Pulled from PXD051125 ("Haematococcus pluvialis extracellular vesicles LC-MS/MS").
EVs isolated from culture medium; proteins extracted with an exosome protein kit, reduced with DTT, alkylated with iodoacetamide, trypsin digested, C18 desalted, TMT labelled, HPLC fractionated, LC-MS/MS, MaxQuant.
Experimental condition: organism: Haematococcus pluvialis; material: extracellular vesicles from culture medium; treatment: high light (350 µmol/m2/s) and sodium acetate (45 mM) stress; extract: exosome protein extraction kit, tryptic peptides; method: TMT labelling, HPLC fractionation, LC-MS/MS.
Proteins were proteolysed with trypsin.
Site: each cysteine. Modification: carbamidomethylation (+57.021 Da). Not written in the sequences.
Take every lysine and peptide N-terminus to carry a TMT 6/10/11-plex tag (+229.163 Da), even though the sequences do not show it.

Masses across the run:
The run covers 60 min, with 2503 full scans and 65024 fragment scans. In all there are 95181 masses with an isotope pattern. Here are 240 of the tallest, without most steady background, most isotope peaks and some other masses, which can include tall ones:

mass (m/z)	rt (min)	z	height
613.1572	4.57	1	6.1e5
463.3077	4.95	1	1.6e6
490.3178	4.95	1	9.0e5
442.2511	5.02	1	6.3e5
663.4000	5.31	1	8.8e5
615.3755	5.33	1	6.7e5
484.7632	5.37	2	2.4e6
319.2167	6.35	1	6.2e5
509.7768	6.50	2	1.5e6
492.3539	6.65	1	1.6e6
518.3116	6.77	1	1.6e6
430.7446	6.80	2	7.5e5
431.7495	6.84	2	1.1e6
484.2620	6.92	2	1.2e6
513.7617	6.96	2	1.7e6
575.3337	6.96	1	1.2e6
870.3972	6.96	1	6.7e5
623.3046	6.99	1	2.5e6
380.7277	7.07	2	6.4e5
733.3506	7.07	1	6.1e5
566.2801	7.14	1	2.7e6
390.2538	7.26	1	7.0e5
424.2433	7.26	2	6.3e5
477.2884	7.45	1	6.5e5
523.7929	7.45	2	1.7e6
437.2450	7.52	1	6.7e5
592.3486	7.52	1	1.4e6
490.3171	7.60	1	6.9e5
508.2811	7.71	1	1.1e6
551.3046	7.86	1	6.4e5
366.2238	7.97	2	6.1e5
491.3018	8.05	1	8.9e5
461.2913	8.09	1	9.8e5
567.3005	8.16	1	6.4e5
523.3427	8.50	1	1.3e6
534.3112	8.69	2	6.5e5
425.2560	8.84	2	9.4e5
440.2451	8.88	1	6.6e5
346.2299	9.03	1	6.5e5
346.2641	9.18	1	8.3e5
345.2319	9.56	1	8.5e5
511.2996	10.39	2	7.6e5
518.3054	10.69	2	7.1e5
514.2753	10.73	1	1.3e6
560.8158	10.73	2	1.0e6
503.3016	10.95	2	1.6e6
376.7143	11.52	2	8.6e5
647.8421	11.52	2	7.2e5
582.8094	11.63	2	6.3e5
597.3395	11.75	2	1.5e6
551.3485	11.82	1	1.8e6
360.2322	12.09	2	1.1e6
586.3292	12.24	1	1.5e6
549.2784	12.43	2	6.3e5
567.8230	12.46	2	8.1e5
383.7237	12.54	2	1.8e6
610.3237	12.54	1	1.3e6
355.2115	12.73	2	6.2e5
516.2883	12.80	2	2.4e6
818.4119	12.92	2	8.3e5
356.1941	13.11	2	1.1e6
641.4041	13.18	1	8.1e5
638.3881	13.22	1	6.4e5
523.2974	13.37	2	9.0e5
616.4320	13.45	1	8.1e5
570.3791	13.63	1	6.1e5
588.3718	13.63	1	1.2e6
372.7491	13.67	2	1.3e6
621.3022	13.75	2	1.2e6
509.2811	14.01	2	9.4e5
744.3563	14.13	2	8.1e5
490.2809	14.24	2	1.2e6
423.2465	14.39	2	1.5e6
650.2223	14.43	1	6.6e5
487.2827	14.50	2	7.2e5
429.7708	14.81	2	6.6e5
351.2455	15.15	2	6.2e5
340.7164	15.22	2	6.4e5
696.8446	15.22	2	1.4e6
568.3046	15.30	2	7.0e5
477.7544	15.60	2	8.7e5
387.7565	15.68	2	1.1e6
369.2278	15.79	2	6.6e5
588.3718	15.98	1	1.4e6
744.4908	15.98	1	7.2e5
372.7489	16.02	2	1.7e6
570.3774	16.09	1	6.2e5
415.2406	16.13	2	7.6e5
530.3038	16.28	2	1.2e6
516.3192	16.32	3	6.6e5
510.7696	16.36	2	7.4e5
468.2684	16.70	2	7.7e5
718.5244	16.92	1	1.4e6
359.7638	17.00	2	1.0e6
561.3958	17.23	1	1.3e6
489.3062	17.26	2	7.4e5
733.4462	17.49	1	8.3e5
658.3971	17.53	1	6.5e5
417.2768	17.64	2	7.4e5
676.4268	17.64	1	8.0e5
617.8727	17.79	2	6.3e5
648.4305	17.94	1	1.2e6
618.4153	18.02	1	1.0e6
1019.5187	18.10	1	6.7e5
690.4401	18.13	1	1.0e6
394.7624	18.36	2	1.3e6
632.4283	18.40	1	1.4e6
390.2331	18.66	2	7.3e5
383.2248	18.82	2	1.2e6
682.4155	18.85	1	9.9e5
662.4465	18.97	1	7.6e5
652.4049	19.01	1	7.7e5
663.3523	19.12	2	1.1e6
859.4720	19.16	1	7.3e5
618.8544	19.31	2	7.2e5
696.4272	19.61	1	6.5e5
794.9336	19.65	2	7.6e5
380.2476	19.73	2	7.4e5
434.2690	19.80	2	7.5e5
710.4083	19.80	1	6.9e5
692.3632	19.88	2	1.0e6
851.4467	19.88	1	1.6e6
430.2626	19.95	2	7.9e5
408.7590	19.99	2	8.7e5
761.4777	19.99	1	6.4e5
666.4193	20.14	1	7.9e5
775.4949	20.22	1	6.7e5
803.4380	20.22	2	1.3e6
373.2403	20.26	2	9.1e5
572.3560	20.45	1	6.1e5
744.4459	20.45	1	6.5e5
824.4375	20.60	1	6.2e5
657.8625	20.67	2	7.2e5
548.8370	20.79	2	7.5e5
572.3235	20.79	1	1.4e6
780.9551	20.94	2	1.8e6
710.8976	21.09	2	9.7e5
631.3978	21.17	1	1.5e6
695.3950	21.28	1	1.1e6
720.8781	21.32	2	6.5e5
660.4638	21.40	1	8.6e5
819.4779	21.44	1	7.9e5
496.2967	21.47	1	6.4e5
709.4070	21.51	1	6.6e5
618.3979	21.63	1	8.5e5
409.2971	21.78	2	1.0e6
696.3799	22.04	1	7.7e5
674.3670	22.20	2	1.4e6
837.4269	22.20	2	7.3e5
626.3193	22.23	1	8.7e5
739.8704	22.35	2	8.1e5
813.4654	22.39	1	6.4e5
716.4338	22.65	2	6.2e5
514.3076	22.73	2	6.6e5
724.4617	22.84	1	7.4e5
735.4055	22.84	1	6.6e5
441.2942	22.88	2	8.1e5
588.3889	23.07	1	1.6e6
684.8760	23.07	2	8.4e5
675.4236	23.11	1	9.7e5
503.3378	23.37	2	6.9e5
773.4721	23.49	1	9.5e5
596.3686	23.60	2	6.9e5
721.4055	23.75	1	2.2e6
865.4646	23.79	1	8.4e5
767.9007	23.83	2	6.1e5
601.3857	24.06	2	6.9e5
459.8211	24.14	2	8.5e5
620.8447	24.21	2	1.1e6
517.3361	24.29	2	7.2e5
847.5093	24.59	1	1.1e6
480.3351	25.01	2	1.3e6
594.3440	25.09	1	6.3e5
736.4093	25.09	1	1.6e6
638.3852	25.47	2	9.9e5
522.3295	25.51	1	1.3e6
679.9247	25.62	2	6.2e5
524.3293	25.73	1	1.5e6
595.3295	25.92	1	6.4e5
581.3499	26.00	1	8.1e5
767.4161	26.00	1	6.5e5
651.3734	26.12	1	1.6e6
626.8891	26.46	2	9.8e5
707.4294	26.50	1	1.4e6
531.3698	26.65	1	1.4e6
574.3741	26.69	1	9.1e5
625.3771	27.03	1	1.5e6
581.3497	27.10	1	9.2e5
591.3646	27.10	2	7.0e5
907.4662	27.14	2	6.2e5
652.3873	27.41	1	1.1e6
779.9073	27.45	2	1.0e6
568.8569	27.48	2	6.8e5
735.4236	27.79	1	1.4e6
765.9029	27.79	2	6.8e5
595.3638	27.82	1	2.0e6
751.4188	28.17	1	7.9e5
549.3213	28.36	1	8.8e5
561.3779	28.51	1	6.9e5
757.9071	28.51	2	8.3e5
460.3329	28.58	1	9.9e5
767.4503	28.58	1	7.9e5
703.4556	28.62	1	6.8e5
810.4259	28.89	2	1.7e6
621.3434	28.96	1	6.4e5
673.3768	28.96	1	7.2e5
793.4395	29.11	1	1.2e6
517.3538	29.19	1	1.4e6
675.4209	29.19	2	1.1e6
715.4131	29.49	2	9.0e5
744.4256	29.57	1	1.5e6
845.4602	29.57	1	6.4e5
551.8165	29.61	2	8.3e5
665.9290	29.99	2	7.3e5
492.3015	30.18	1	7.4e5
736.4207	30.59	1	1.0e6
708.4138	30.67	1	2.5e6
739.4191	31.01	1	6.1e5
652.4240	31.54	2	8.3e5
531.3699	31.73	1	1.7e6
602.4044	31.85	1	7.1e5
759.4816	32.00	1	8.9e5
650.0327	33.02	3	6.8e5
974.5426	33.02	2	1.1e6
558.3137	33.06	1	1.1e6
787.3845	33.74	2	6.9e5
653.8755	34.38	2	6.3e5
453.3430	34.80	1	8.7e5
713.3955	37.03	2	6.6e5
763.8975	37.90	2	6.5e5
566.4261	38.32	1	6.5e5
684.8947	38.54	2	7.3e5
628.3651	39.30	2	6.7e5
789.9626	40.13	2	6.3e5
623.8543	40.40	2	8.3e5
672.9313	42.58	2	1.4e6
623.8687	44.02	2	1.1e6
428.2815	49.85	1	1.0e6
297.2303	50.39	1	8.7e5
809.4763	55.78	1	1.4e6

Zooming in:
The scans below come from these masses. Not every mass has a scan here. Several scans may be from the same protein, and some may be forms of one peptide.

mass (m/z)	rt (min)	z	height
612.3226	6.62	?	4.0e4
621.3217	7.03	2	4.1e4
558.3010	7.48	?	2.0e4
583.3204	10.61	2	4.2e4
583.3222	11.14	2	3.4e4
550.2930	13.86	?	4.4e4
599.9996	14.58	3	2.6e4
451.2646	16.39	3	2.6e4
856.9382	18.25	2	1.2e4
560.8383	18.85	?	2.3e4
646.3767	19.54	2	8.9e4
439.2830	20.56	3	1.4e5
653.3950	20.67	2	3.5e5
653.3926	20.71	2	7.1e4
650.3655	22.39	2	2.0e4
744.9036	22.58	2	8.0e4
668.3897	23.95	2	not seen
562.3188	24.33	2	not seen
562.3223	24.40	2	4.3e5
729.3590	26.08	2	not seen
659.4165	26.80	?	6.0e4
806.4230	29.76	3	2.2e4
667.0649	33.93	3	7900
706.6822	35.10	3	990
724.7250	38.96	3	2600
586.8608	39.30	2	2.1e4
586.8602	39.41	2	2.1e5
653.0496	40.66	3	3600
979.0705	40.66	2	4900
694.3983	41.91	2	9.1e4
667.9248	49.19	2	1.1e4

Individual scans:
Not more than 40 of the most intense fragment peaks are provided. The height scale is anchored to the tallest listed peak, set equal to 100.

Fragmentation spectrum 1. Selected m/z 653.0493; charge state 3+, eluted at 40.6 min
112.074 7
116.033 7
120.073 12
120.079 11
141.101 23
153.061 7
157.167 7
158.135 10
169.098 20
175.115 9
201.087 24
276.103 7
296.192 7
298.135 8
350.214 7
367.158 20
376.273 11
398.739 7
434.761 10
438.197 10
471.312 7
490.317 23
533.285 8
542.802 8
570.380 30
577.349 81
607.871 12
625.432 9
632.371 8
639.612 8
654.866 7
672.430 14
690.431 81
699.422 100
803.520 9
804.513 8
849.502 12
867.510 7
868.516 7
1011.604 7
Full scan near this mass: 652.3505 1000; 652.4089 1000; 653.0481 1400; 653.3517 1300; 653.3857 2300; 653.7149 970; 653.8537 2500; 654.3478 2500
Proposed peptide: AVAVEPAESAILSGGK
Certainty: confident
Protein: cysteine synthase (HaLaN_13572, A0A699ZCU3, Haematococcus lacustris)
Interpreted peaks: 699.422 b5, 690.431 y5, 577.349 y4, 570.380 b4, 201.087 int AE, 490.317 y3, 141.101 int PA-CO, 169.098 int PA, 849.502 b7-H2O, 376.273 y1, 803.520 y6, 471.312 b3, 868.516 b7 iso1, 867.510 b7

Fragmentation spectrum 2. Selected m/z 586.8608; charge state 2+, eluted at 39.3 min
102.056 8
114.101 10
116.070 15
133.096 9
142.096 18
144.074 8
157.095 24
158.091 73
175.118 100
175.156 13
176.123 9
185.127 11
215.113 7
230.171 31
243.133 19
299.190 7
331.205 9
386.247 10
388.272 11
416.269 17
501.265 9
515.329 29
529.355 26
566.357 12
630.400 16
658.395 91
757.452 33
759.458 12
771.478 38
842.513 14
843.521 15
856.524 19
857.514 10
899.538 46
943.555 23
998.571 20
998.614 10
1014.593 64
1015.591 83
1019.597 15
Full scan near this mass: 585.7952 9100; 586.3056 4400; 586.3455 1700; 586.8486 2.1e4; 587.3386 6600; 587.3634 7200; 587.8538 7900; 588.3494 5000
Proposed peptide: SVLELAGVR
Certainty: confident
Protein: S5 DRBM domain-containing protein (HaLaN_15900, A0A699ZBD0, Haematococcus lacustris)
Interpreted peaks: 175.118 y1, 658.395 b4, 158.091 y1-NH3, 899.538 b7, 771.478 b5, 757.452 y7, 230.171 tag ion, 515.329 y5, 529.355 b3, 157.095 int GV, 856.524 y8, 243.133 int LE, 416.269 b2, 630.400 a4, 843.521 b6 iso1, 842.513 b6, 388.272 a2, 185.127 int LA, 998.614 b8, 176.123 y1 iso1, 331.205 y3, 102.056 E immonium

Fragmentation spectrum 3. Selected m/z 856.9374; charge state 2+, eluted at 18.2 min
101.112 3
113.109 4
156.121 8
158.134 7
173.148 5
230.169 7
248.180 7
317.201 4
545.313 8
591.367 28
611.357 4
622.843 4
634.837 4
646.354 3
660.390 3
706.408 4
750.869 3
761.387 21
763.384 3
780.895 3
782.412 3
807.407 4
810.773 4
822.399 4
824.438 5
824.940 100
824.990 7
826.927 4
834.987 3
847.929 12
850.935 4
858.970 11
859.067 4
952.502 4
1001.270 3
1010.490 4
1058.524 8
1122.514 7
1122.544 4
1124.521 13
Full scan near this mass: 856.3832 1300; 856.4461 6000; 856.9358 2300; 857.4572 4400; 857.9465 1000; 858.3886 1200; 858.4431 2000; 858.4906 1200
Proposed peptide: SEVTDM[+15.9949]VN[+0.9840]SQK
Certainty: confident
Protein: Uncharacterized protein (HaLaN_23524, A0A699ZSB1, Haematococcus lacustris)
Interpreted peaks: 824.940 parent-CH4SO++, 591.367 y3, 761.387 b5, 847.929 parent-H2O++, 545.313 b3, 1058.524 b8-CH4SO, 1122.514 b8, 230.169 tag ion, 317.201 b1, 952.502 y6, 646.354 b4

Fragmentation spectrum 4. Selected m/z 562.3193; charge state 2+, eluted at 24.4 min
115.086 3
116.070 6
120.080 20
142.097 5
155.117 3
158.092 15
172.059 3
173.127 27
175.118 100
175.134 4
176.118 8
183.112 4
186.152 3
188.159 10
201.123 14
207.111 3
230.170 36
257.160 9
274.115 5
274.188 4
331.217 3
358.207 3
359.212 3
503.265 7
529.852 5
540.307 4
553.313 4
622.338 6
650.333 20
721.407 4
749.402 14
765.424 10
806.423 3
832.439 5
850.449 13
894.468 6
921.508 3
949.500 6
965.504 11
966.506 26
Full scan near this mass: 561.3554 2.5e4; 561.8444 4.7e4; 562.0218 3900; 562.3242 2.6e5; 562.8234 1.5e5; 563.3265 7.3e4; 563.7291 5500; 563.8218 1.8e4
Proposed peptide: EGSFVTVR
Certainty: confident
Protein: Large ribosomal subunit protein uL2c (rpl2, A0A0S2ID99, Haematococcus lacustris)
Interpreted peaks: 175.118 y1, 230.170 tag ion, 173.127 int VT-CO, 650.333 b4, 120.080 F immonium, 158.092 y1-NH3, 201.123 int VT, 749.402 b5, 850.449 b6, 765.424 y7, 257.160 y2-NH3, 503.265 b3, 622.338 a4, 832.439 b6-H2O, 721.407 a5, 274.188 y2, 553.313 parent-H2O++, 183.112 int VT-H2O, 359.212 b1, 331.217 a1, 358.207 y3-NH3

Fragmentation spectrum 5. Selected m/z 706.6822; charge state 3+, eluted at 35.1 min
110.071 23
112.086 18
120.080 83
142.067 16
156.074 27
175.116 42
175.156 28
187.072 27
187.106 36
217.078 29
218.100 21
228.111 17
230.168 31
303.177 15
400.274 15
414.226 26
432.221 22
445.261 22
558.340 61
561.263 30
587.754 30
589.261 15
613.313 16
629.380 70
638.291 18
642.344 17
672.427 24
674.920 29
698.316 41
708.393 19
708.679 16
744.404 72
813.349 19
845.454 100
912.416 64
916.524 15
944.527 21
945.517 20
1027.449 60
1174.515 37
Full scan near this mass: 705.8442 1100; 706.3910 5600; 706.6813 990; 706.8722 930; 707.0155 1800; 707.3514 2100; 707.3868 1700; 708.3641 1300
Proposed peptide: TGGLADTVFDVDHEEQR
Certainty: confident
Protein: starch synthase (HaLaN_09586, A0A699YTW2, Haematococcus lacustris)
Interpreted peaks: 845.454 b7, 120.080 F immonium, 744.404 b6, 629.380 b5, 912.416 y7, 558.340 b4, 1027.449 y8, 175.116 y1, 698.316 y5, 1174.515 y9, 230.168 tag ion, 561.263 y4, 587.754 y9++, 187.072 int AD, 110.071 H immonium, 445.261 b3, 432.221 y3, 944.527 b8, 813.349 y6, 112.086 R-NH3 immonium, 916.524 a8, 303.177 y2

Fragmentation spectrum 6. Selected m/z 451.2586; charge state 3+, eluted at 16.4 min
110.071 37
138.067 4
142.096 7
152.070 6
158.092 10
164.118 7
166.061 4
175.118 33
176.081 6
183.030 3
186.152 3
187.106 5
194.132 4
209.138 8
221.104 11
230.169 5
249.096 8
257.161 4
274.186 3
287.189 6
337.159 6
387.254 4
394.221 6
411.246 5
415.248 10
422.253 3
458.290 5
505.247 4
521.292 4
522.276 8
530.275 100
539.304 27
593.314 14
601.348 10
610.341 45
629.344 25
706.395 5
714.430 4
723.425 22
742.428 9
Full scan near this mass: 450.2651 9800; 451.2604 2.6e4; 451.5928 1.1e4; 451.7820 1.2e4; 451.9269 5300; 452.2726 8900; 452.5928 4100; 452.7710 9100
Proposed peptide: GQDVLAQHVR
Certainty: confident
Protein: PA domain-containing protein (HaLaN_15048, A0A699ZHB7, Haematococcus lacustris)
Interpreted peaks: 530.275 b3, 610.341 y5, 110.071 H immonium, 175.118 y1, 539.304 y4, 629.344 b4, 723.425 y6, 593.314 y5-NH3, 601.348 a4, 158.092 y1-NH3, 415.248 b2, 742.428 b5, 522.276 y4-NH3, 394.221 y3-NH3, 287.189 b1, 337.159 int AQH, 411.246 y3, 706.395 y6-NH3, 230.169 tag ion, 714.430 a5, 521.292 y4-H2O, 387.254 a2, 257.161 y2-NH3, 274.186 y2

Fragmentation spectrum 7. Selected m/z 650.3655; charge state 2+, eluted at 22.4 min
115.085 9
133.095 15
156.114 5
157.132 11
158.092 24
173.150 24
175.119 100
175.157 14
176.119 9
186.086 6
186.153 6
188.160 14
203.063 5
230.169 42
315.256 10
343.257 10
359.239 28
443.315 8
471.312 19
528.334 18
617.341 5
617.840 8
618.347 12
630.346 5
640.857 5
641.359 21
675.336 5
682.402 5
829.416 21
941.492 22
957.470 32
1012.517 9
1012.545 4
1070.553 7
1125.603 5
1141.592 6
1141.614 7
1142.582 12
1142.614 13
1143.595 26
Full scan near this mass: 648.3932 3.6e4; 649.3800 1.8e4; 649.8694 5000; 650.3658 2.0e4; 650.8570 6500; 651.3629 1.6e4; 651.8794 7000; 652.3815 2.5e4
Proposed peptide: LGAGPGGSDAIR
Certainty: confident
Protein: Protein kinase domain-containing protein (HaLaN_21936, A0A699ZSN9, Haematococcus lacustris)
Interpreted peaks: 175.119 y1, 230.169 tag ion, 957.470 y11, 359.239 y3, 158.092 y1-NH3, 941.492 b9, 829.416 y9, 641.359 parent-H2O++, 471.312 b3, 528.334 b4, 315.256 a1, 343.257 b1, 1012.517 b10, 443.315 a3, 186.086 int GAG, 682.402 b6, 675.336 y7, 203.063 int SD, 1125.603 b11

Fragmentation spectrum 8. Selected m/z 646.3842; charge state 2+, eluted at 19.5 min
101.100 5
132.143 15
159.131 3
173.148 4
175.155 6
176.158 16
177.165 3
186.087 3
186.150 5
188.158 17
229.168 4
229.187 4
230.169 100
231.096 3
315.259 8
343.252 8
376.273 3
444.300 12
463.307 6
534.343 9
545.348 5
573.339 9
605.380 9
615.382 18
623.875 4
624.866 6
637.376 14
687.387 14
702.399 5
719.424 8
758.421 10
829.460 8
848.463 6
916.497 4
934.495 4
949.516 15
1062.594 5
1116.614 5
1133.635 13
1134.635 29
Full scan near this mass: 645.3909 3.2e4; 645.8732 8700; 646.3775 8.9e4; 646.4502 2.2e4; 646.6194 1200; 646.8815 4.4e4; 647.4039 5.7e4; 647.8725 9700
Proposed peptide: LTENAASK
Certainty: confident
Protein: Uncharacterized protein (HaLaN_00029, A0A699YHY1, Haematococcus lacustris)
Interpreted peaks: 230.169 tag ion, 949.516 y7, 687.387 b4, 637.376 parent-H2O++, 444.300 b2, 758.421 b5, 573.339 b3, 605.380 y4, 534.343 y3, 829.460 b6, 343.252 b1, 719.424 y5, 315.259 a1, 848.463 y6, 463.307 y2, 545.348 a3, 702.399 y5-NH3, 916.497 b7, 376.273 y1

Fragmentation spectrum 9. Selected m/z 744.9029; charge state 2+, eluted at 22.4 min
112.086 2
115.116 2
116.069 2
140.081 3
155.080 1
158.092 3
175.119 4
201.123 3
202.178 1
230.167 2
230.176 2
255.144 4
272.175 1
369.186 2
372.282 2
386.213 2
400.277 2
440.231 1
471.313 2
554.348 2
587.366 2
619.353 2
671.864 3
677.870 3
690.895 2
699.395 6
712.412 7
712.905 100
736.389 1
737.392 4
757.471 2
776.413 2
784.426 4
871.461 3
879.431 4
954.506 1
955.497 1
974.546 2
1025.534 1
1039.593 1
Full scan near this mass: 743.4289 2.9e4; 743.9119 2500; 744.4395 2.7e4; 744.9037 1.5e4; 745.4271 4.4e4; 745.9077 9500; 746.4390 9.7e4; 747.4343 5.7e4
Proposed peptide: GLAM[+15.9949]SAVVENPR
Certainty: confident
Protein: Folate gamma-glutamyl hydrolase (HaLaN_31679, A0A6A0AI86, Haematococcus lacustris)
Interpreted peaks: 712.905 parent-CH4SO++, 255.144 y2-NH3, 784.426 y7, 175.119 y1, 158.092 y1-NH3, 871.461 y8, 230.167 tag ion, 112.086 R-NH3 immonium, 974.546 b8, 776.413 b6, 386.213 y3, 471.313 b3, 372.282 a2, 400.277 b2, 369.186 y3-NH3, 554.348 b4-CH4SO, 272.175 y2, 736.389 parent-NH3++, 1039.593 b9-CH4SO, 1025.534 y10-CH4SO

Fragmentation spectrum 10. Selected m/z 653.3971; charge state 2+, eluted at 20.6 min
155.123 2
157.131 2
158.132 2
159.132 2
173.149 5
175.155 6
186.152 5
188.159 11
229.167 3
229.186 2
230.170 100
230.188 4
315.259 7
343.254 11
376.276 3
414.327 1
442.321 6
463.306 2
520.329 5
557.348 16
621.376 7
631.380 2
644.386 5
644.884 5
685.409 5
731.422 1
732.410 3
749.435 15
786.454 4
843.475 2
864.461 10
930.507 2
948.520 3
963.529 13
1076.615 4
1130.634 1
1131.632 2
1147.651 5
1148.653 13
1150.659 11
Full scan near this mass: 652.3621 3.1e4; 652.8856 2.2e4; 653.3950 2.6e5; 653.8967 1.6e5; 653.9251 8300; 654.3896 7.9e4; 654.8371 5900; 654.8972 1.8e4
Proposed peptide: IVDQTGSK
Certainty: probable
Protein: 6-phosphogluconate dehydrogenase, decarboxylating (HaLaN_11988, A0A699Z8Y9, Haematococcus lacustris)
Interpreted peaks: 230.170 tag ion, 557.348 b3, 749.435 y5, 963.529 y7, 343.254 b1, 864.461 y6, 621.376 y4, 315.259 a1, 442.321 b2, 644.884 parent-NH3++, 520.329 y3, 685.409 b4, 644.386 parent-H2O++, 786.454 b5, 732.410 y5-NH3, 376.276 y1, 463.306 y2, 930.507 b7, 843.475 b6, 414.327 a2, 731.422 y5-H2O

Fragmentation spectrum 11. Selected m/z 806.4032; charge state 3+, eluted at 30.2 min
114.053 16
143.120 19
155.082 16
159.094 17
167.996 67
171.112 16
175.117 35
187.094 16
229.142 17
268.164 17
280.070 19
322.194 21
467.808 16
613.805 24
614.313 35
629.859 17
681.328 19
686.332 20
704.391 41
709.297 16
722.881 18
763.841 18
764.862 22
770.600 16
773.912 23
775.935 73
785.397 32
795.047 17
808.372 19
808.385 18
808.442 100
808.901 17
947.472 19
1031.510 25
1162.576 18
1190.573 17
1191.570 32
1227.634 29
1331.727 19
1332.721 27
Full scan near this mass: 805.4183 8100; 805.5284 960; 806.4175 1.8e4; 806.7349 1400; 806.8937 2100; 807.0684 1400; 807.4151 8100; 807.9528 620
Proposed peptide: FVPEVSCSRCVNNFDK as its M+1 isotope
Certainty: possible
Runners-up: QGWAQMPDHDRKEM[+15.9949]GR as its M+1 isotope (unlikely); FVPEVSCSRCVN[+0.9840]NFDK (unlikely); FVPEVSCSRCVNN[+0.9840]FDK (unlikely)
Protein: Protein kinase domain-containing protein (HaLaN_21936, A0A699ZSN9, Haematococcus lacustris), if the peptide is right
Interpreted peaks (best match): 764.862 y10++, 808.385 y11++

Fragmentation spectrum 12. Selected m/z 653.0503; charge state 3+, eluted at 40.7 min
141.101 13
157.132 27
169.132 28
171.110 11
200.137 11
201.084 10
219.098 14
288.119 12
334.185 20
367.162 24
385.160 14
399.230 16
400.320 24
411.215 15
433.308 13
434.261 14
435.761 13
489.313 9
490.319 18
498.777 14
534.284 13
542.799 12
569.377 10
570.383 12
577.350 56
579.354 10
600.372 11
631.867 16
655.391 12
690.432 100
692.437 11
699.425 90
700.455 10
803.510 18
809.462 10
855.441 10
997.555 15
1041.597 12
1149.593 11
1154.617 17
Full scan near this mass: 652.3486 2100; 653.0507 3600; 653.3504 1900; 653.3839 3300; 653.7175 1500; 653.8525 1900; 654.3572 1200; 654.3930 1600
The same precursor as scan 1 and at about the same time. Recurring here: scan 1's b4, b5, y3, y4, y5 and y6.
Proposed peptide: AVAVEPAESAILSGGK
Certainty: probable
Protein: cysteine synthase (HaLaN_13572, A0A699ZCU3, Haematococcus lacustris)
Interpreted peaks: 690.432 y5, 699.425 b5, 577.350 y4, 490.319 y3, 803.510 y6, 1154.617 b10, 570.383 b4, 288.119 int AES

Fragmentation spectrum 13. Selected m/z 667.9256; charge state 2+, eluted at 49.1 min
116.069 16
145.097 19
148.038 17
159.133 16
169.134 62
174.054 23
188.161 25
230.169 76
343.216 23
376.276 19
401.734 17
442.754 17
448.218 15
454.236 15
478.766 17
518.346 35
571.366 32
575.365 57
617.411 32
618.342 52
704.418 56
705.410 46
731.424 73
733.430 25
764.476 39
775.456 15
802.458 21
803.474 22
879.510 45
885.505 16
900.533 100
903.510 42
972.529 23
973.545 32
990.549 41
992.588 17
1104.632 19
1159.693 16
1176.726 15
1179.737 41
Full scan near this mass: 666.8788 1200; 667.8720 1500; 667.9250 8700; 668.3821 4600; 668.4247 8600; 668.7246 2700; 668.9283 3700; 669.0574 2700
Proposed peptide: LIDFGIAK
Certainty: confident
Protein: Protein kinase domain-containing protein (HaLaN_21510, A0A699ZYJ3, Haematococcus lacustris)
Interpreted peaks: 230.169 tag ion, 879.510 y6, 764.476 y5, 571.366 b3, 617.411 y4, 376.276 y1, 992.588 y7, 775.456 b5

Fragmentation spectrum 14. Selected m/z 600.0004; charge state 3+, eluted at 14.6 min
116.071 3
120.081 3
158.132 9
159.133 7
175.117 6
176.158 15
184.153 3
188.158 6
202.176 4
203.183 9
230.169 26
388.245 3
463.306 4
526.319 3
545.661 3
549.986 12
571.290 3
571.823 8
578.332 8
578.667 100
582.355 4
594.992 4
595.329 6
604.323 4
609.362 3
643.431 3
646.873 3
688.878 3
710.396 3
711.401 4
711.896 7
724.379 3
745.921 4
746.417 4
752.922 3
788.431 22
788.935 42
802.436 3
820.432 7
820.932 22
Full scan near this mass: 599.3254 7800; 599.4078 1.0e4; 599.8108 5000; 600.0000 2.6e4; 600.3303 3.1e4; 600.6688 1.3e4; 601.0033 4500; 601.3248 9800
Proposed peptide: M[+15.9949]EEVKDESK
Certainty: possible
Protein: Uncharacterized protein (HaLaN_15333, A0A699ZI42, Haematococcus lacustris), if the peptide is right
Interpreted peaks: 578.667 parent-CH4SO+++, 230.169 tag ion, 711.896 y8++ iso1, 711.401 y8++, 463.306 y2, 582.355 y6++, 571.290 b3-CH4SO, 646.873 y7++

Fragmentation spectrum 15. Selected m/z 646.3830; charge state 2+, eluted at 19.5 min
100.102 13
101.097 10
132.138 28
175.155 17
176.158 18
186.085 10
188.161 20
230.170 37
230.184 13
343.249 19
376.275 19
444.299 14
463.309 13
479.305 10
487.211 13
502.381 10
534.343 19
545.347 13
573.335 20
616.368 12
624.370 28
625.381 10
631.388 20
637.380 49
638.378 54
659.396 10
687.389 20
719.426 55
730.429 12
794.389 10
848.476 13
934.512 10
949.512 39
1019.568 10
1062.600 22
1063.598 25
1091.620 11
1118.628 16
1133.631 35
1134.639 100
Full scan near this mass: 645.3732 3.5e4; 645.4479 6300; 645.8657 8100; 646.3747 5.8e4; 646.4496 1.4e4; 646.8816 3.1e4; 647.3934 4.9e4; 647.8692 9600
The same precursor as scan 8 and at about the same time. Recurring here: scan 8's b3, b4, y1, y2, y3, y5, y6 and y7.
Proposed peptide: LTENAASK
Certainty: confident
Protein: Uncharacterized protein (HaLaN_00029, A0A699YHY1, Haematococcus lacustris)
Interpreted peaks: 719.426 y5, 637.380 parent-H2O++, 949.512 y7, 230.170 tag ion, 573.335 b3, 687.389 b4, 534.343 y3, 343.249 b1, 376.275 y1, 444.299 b2, 545.347 a3, 848.476 y6, 463.309 y2

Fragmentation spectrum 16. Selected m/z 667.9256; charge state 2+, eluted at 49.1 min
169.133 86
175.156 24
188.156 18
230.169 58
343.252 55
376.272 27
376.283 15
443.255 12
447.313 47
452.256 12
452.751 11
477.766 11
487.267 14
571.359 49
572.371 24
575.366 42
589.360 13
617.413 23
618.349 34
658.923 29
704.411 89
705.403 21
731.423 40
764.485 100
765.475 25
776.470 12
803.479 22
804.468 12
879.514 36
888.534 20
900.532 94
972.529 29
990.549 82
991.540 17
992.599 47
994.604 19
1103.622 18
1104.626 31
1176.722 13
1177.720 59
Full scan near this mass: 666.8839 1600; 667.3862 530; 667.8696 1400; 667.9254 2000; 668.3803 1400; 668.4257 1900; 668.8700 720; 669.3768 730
Same precursor as scan 13 and at about the same time. Recurring here: scan 13's b3, y1, y4, y5, y6 and y7.
Proposed peptide: LIDFGIAK
Certainty: confident
Protein: Protein kinase domain-containing protein (HaLaN_21510, A0A699ZYJ3, Haematococcus lacustris)
Interpreted peaks: 764.485 y5, 230.169 tag ion, 343.252 b1, 571.359 b3, 447.313 y2, 992.599 y7, 879.514 y6, 658.923 parent-H2O++, 376.272 y1, 617.413 y4, 888.534 b6

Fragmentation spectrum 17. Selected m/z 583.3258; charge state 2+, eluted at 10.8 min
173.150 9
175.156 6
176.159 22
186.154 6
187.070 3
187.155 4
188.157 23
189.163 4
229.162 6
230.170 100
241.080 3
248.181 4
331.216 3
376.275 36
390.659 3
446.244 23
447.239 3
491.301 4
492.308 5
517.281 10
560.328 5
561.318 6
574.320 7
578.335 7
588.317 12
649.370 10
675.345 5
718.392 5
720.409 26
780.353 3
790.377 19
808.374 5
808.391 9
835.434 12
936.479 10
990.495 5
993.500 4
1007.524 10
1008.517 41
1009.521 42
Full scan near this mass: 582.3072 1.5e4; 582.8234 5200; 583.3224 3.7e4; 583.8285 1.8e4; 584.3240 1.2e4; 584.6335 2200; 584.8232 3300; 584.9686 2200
Proposed peptide: TDAASDK
Certainty: confident
Protein: 60S ribosomal protein L27a (HaLaN_08771, A0A6A0AHW5, Haematococcus lacustris)
Interpreted peaks: 230.170 tag ion, 376.275 y1, 720.409 y5, 446.244 b2, 790.377 b6, 588.317 b4, 835.434 y6, 649.370 y4, 517.281 b3, 574.320 parent-H2O++, 578.335 y3, 675.345 b5, 560.328 y3-H2O, 491.301 y2, 331.216 b1

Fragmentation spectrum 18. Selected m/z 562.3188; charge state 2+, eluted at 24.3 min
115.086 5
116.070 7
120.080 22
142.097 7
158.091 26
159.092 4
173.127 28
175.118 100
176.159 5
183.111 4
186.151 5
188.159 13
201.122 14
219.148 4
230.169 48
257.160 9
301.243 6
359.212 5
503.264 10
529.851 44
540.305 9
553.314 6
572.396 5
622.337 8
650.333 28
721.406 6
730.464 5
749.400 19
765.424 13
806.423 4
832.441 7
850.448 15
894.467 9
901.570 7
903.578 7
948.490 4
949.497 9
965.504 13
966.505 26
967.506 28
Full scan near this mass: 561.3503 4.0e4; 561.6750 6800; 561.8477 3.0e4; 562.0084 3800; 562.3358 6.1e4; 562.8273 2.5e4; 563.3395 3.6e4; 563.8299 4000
The same precursor as scan 4 and at about the same time. Shared peaks include that scan's b1, b3, b4, b5, b6, y1 and y7.
Proposed peptide: EGSFVTVR
Certainty: confident
Protein: Large ribosomal subunit protein uL2c (rpl2, A0A0S2ID99, Haematococcus lacustris)
Interpreted peaks: 175.118 y1, 230.169 tag ion, 173.127 int VT-CO, 650.333 b4, 158.091 y1-NH3, 120.080 F immonium, 749.400 b5, 850.448 b6, 201.122 int VT, 765.424 y7, 503.264 b3, 257.160 y2-NH3, 622.337 a4, 832.441 b6-H2O, 721.406 a5, 553.314 parent-H2O++, 359.212 b1, 183.111 int VT-H2O

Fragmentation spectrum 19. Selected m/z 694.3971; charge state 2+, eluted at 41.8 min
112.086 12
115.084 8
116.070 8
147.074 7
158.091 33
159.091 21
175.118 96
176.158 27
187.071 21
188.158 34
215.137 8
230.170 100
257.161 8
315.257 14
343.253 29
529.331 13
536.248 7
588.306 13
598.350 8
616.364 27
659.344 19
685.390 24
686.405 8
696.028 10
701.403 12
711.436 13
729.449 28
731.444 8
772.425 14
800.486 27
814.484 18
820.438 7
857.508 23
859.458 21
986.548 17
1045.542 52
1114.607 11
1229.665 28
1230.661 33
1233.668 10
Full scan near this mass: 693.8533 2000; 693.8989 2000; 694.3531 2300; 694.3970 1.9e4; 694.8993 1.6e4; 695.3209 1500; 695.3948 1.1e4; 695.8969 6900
Proposed peptide: LWSLAGEQVR
Certainty: confident
Protein: 60S ribosomal protein L27a (HaLaN_08771, A0A6A0AHW5, Haematococcus lacustris)
Interpreted peaks: 230.170 tag ion, 175.118 y1, 1045.542 y9, 158.091 y1-NH3, 343.253 b1, 729.449 b4, 616.364 b3, 800.486 b5, 685.390 parent-H2O++, 857.508 b6, 859.458 y8, 187.071 int GE, 159.091 W immonium, 659.344 y6, 986.548 b7, 315.257 a1, 772.425 y7, 529.331 b2, 588.306 y5, 711.436 b4-H2O, 112.086 R-NH3 immonium, 1114.607 b8, 257.161 y2-NH3, 598.350 b3-H2O

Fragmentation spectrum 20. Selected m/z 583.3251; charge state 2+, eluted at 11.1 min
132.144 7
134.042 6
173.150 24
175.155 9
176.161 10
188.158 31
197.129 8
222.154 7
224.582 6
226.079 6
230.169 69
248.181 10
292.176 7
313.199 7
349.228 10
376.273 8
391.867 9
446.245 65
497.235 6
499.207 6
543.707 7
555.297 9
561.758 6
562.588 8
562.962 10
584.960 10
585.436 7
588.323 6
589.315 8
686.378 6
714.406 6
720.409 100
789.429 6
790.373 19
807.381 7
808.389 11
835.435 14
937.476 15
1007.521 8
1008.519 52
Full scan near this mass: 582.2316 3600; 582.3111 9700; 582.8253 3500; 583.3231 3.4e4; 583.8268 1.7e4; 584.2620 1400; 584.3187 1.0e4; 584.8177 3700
The same precursor as scan 17 and at about the same time. The peaks in common include scan 17's b2, b4, b6, y1, y5 and y6.
Proposed peptide: TDAASDK
Certainty: probable
Protein: 60S ribosomal protein L27a (HaLaN_08771, A0A6A0AHW5, Haematococcus lacustris)
Interpreted peaks: 720.409 y5, 230.169 tag ion, 446.245 b2, 790.373 b6, 835.435 y6, 376.273 y1, 588.323 b4

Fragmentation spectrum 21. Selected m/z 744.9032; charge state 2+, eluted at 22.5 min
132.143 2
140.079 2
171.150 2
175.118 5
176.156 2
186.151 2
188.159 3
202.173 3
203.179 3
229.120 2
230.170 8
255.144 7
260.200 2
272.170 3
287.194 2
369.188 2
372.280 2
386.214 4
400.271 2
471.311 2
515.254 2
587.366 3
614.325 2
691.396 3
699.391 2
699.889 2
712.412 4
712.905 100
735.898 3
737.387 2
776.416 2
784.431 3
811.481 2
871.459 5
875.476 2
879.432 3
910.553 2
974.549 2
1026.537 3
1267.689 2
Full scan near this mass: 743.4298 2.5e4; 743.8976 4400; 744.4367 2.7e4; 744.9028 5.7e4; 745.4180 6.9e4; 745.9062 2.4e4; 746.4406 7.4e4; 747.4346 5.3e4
Same precursor as scan 9 and at about the same time. The peaks in common include scan 9's b3, b6, b8, y1, y2, y3, y7 and y8.
Proposed peptide: GLAM[+15.9949]SAVVENPR
Certainty: confident
Protein: Folate gamma-glutamyl hydrolase (HaLaN_31679, A0A6A0AI86, Haematococcus lacustris)
Interpreted peaks: 712.905 parent-CH4SO++, 230.170 tag ion, 255.144 y2-NH3, 175.118 y1, 871.459 y8, 712.412 b6-CH4SO, 386.214 y3, 784.431 y7, 735.898 parent-H2O++, 272.170 y2, 614.325 y5, 471.311 b3, 400.271 b2, 369.188 y3-NH3, 875.476 b7, 776.416 b6, 811.481 b7-CH4SO, 287.194 b1, 372.280 a2, 515.254 y4, 974.549 b8, 910.553 b8-CH4SO

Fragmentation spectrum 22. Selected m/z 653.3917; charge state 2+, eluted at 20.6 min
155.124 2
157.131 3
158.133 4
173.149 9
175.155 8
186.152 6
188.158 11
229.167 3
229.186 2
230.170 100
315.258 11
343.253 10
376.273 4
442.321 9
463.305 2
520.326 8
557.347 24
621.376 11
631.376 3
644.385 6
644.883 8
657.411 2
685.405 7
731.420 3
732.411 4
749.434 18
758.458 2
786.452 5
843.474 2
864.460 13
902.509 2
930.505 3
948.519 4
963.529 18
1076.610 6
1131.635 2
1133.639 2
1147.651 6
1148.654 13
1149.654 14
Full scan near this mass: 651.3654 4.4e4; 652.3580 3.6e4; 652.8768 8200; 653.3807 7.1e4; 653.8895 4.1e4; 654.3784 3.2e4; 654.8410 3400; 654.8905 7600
Same precursor as scan 10 and at about the same time. Recurring here: scan 10's b7, y1, y2, y3, y4, y5, y6 and y7.
Proposed peptide: IVDQTGSK
Certainty: confident
Protein: 6-phosphogluconate dehydrogenase, decarboxylating (HaLaN_11988, A0A699Z8Y9, Haematococcus lacustris)
Interpreted peaks: 230.170 tag ion, 557.347 b3, 963.529 y7, 749.434 y5, 864.460 y6, 621.376 y4, 315.258 a1, 343.253 b1, 442.321 b2, 520.326 y3, 644.883 parent-NH3++, 685.405 b4, 644.385 parent-H2O++, 786.452 b5, 732.411 y5-NH3, 376.273 y1, 930.505 b7, 731.420 y5-H2O, 463.305 y2, 843.474 b6, 657.411 a4, 902.509 a7, 758.458 a5

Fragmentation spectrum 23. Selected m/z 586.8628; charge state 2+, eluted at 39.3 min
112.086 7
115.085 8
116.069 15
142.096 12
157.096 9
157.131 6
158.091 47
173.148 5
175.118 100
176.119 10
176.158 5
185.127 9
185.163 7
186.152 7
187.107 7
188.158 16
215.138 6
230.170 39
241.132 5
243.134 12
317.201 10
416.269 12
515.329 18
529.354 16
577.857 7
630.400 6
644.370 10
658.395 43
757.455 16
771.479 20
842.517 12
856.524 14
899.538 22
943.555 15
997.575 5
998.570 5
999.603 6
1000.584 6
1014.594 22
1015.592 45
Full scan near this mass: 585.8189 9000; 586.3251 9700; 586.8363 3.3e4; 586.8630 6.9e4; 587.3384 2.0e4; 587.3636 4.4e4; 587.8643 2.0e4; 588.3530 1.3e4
The same precursor as scan 2 and at about the same time. Shared peaks include that scan's b4, b5, b6, b7, y1, y5, y7 and y8.
Proposed peptide: SVLELAGVR
Certainty: confident
Protein: S5 DRBM domain-containing protein (HaLaN_15900, A0A699ZBD0, Haematococcus lacustris)
Interpreted peaks: 175.118 y1, 158.091 y1-NH3, 658.395 b4, 230.170 tag ion, 899.538 b7, 771.479 b5, 515.329 y5, 757.455 y7, 529.354 b3, 856.524 y8, 842.517 b6, 243.134 int LE, 416.269 b2, 644.370 y6, 317.201 b1, 176.119 y1 iso1, 185.127 int LA, 157.096 int GV, 577.857 parent-H2O++, 112.086 R-NH3 immonium, 630.400 a4, 215.138 int LE-CO

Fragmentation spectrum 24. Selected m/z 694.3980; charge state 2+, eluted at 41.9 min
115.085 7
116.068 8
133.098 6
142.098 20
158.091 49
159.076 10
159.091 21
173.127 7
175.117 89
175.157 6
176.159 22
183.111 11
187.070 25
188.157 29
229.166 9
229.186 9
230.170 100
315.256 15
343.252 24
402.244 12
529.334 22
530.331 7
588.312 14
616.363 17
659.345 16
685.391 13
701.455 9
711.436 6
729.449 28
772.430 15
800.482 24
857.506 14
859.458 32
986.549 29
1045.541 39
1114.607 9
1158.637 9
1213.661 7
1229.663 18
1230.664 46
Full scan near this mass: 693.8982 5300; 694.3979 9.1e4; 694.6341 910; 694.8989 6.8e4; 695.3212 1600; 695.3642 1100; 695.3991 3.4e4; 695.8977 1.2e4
The same precursor as scan 19 and at about the same time. Shared peaks include scan 19's b7, b8, y1, y5, y6, y7, y8 and y9.
Proposed peptide: LWSLAGEQVR
Certainty: confident
Protein: 60S ribosomal protein L27a (HaLaN_08771, A0A6A0AHW5, Haematococcus lacustris)
Interpreted peaks: 230.170 tag ion, 175.117 y1, 158.091 y1-NH3, 1045.541 y9, 859.458 y8, 986.549 b7, 729.449 b4, 187.070 int GE, 343.252 b1, 800.482 b5, 529.334 b2, 159.091 W immonium, 616.363 b3, 659.345 y6, 772.430 y7, 315.256 a1, 857.506 b6, 588.312 y5, 685.391 parent-H2O++, 402.244 y3, 159.076 int GE-CO, 1114.607 b8, 701.455 a4, 1213.661 b9, 711.436 b4-H2O

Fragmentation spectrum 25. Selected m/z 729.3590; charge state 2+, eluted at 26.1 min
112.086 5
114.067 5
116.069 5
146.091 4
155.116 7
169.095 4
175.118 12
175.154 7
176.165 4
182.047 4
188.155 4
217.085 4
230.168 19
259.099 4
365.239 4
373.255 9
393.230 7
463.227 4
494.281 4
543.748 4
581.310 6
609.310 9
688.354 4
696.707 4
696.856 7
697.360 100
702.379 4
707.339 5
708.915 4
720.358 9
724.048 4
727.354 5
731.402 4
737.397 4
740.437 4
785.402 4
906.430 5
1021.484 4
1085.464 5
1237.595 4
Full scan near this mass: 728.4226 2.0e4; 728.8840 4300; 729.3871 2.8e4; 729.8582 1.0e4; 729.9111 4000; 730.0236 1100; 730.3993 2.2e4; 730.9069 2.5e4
Proposed peptide: YTDM[+15.9949]VDDVVR
Certainty: confident
Protein: BRO1 domain-containing protein (HaLaN_00737, A0A699YGK9, Haematococcus lacustris)
Interpreted peaks: 697.360 parent-CH4SO++, 230.168 tag ion, 175.118 y1, 373.255 y3, 609.310 b3, 720.358 parent-H2O++, 393.230 b1, 581.310 a3, 112.086 R-NH3 immonium, 1085.464 b7, 702.379 y6, 494.281 b2, 365.239 a1

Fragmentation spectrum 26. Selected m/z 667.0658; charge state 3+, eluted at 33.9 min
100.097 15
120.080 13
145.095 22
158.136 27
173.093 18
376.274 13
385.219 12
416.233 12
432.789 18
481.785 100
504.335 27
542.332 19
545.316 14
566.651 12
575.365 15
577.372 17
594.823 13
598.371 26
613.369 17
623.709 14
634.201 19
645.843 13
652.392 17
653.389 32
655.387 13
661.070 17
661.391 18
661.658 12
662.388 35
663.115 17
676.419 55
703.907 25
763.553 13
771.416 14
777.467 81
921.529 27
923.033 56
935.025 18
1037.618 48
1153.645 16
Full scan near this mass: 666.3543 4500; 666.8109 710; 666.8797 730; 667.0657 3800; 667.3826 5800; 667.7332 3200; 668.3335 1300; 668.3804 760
Proposed peptide: KYPDFITTAQK
Certainty: confident
Protein: Uncharacterized protein (HaLaN_13494, A0A699ZDA4, Haematococcus lacustris)
Interpreted peaks: 481.785 b4++, 777.467 y5, 676.419 y4, 1037.618 y7, 662.388 b7++, 653.389 b7-H2O++, 504.335 y2, 703.907 b8-H2O++, 145.095 int TA-CO, 661.391 parent-NH3+++, 173.093 int TA, 661.070 parent-H2O+++, 575.365 y3, 120.080 F immonium, 376.274 y1

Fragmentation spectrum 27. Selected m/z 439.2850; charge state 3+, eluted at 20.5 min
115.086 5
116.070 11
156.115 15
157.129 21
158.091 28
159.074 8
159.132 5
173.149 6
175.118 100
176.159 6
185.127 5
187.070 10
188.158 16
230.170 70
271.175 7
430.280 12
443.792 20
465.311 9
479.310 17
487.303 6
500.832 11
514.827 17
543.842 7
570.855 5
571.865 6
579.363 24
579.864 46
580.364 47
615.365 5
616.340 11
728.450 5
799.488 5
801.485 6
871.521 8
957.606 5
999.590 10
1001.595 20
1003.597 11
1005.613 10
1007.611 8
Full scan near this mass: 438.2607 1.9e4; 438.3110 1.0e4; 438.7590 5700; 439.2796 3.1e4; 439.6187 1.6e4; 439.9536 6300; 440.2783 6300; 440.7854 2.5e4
Proposed peptide: LKGEAALR
Certainty: probable
Protein: NAD(P)-binding protein (HaLaN_16466, A0A699ZBM0, Haematococcus lacustris)
Interpreted peaks: 175.118 y1, 230.170 tag ion, 158.091 y1-NH3, 443.792 b4++, 514.827 b6++, 479.310 b5++, 430.280 y4, 616.340 y6, 271.175 y2-NH3, 487.303 y7++, 957.606 b5, 615.365 int KGEA

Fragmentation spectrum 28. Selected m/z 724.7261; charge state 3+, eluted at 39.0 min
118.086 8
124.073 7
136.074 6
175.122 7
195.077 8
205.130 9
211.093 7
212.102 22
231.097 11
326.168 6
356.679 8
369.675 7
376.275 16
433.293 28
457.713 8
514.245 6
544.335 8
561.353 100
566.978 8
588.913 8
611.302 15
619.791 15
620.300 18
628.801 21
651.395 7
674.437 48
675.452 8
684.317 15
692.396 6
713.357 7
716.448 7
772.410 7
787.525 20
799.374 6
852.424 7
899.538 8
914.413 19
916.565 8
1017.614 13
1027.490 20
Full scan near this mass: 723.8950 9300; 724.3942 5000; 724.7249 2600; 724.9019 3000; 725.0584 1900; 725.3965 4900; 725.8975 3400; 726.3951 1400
Proposed peptide: YM[+15.9949]ATSDLQTELIQGK
Certainty: confident
Protein: TIP120 domain-containing protein (HaLaN_01427, A0A699YIQ0, Haematococcus lacustris)
Interpreted peaks: 561.353 y3, 674.437 y4, 433.293 y2, 1027.490 b7, 787.525 y5, 914.413 b6, 376.275 y1, 611.302 b3, 1017.614 y7, 231.097 int TE, 916.565 y6, 544.335 y3-NH3, 899.538 y6-NH3, 136.074 Y immonium, 799.374 b5

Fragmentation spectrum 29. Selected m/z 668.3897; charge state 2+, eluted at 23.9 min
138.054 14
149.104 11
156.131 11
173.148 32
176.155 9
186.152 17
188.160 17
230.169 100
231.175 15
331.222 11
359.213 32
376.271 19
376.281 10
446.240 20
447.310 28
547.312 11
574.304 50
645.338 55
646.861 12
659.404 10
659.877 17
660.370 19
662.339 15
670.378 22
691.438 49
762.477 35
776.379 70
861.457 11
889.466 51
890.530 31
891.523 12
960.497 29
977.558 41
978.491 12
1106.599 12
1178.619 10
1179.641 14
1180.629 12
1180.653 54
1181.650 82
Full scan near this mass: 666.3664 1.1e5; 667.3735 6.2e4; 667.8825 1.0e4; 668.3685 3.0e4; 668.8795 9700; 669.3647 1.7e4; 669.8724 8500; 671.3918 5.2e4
Proposed peptide: ESQAMLAK
Certainty: confident
Protein: Uncharacterized protein (HaLaN_23524, A0A699ZSB1, Haematococcus lacustris)
Interpreted peaks: 230.169 tag ion, 776.379 b5, 645.338 b4, 889.466 b6, 574.304 b3, 691.438 y4, 977.558 y7, 762.477 y5, 359.213 b1, 890.530 y6, 960.497 b7, 447.310 y2, 446.240 b2, 376.271 y1, 659.877 parent-NH3++, 231.175 tag ion iso1, 331.222 a1

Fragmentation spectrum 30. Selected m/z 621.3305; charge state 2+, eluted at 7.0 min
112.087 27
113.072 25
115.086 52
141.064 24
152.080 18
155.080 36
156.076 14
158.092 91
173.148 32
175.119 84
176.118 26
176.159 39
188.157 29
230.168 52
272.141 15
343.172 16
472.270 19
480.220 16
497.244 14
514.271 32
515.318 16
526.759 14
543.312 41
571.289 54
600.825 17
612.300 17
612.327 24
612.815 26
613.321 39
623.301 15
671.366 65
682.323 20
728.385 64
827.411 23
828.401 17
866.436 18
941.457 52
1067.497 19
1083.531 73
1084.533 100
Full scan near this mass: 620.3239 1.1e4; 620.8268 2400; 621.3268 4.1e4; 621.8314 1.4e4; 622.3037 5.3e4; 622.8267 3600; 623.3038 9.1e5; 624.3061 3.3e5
Proposed peptide: ANGAQGPGAGGR
Certainty: confident
Protein: J domain-containing protein (HaLaN_21461, A0A699ZYG8, Haematococcus lacustris)
Interpreted peaks: 158.092 y1-NH3, 175.119 y1, 671.366 b5, 728.385 b6, 571.289 y7, 230.168 tag ion, 941.457 y11, 543.312 b4, 155.080 int GP, 514.271 y6, 112.087 R-NH3 immonium, 612.815 parent-NH3++, 612.327 parent-H2O++, 827.411 y10, 682.323 y8-NH3, 472.270 b3, 343.172 y4-NH3, 497.244 y6-NH3

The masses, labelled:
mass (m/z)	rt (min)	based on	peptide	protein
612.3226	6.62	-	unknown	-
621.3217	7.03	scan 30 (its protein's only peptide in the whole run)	ANGAQGPGAGGR	J domain-containing protein (A0A699ZYG8) (rests on one peptide)
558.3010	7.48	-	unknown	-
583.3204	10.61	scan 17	TDAASDK	60S ribosomal protein L27a (A0A6A0AHW5)
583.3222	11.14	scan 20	TDAASDK	60S ribosomal protein L27a (A0A6A0AHW5)
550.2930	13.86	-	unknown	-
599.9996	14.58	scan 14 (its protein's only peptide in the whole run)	M[+15.9949]EEVKDESK (uncertain)	Uncharacterized protein (A0A699ZI42), if the peptide is right (rests on one peptide)
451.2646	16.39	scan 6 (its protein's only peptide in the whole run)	GQDVLAQHVR	PA domain-containing protein (A0A699ZHB7) (rests on one peptide)
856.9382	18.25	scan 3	SEVTDM[+15.9949]VN[+0.9840]SQK	Uncharacterized protein (A0A699ZSB1)
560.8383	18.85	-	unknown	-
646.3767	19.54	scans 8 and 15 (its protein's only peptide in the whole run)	LTENAASK	Uncharacterized protein (A0A699YHY1) (rests on one peptide)
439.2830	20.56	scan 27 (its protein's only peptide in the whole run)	LKGEAALR	NAD(P)-binding protein (A0A699ZBM0) (rests on one peptide)
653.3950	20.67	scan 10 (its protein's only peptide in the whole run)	IVDQTGSK	6-phosphogluconate dehydrogenase, decarboxylating (A0A699Z8Y9) (rests on one peptide)
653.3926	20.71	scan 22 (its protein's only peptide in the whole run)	IVDQTGSK	6-phosphogluconate dehydrogenase, decarboxylating (A0A699Z8Y9) (rests on one peptide)
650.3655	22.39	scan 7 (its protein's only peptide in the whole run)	LGAGPGGSDAIR	Protein kinase domain-containing protein (A0A699ZSN9) (rests on one peptide)
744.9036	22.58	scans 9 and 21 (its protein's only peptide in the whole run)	GLAM[+15.9949]SAVVENPR	Folate gamma-glutamyl hydrolase (A0A6A0AI86) (rests on one peptide)
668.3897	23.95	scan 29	ESQAMLAK	Uncharacterized protein (A0A699ZSB1)
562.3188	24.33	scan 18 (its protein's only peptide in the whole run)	EGSFVTVR	rpl2 (rests on one peptide)
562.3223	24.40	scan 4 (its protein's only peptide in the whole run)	EGSFVTVR	rpl2 (rests on one peptide)
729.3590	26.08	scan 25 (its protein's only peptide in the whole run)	YTDM[+15.9949]VDDVVR	BRO1 domain-containing protein (A0A699YGK9) (rests on one peptide)
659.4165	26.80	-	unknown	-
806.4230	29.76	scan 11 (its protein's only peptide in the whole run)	FVPEVSCSRCVNNFDK as its M+1 isotope (only a guess)	Protein kinase domain-containing protein (A0A699ZSN9), if the peptide is right (rests on one peptide)
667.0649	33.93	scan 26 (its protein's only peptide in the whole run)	KYPDFITTAQK	Uncharacterized protein (A0A699ZDA4) (rests on one peptide)
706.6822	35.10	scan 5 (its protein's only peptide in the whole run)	TGGLADTVFDVDHEEQR	starch synthase (A0A699YTW2) (rests on one peptide)
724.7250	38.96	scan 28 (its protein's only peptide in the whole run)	YM[+15.9949]ATSDLQTELIQGK	TIP120 domain-containing protein (A0A699YIQ0) (rests on one peptide)
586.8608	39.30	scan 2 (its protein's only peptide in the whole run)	SVLELAGVR	S5 DRBM domain-containing protein (A0A699ZBD0) (rests on one peptide)
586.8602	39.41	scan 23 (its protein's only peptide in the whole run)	SVLELAGVR	S5 DRBM domain-containing protein (A0A699ZBD0) (rests on one peptide)
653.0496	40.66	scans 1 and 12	AVAVEPAESAILSGGK	cysteine synthase (A0A699ZCU3)
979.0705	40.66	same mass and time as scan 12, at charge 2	AVAVEPAESAILSGGK	cysteine synthase (A0A699ZCU3)
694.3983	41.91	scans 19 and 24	LWSLAGEQVR	60S ribosomal protein L27a (A0A6A0AHW5)
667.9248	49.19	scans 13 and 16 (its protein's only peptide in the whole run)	LIDFGIAK	Protein kinase domain-containing protein (A0A699ZYJ3) (rests on one peptide)

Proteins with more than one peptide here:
- Scans 3 and 29: 2 peptides of Uncharacterized protein (HaLaN_23524, A0A699ZSB1, Haematococcus lacustris). These scans cover residues 53-63 and 95-102 of its 125 residues.
- Scans 17, 19, 20 and 24: 2 peptides of 60S ribosomal protein L27a (HaLaN_08771, A0A6A0AHW5, Haematococcus lacustris). These scans cover residues 21-37 of its 90 residues.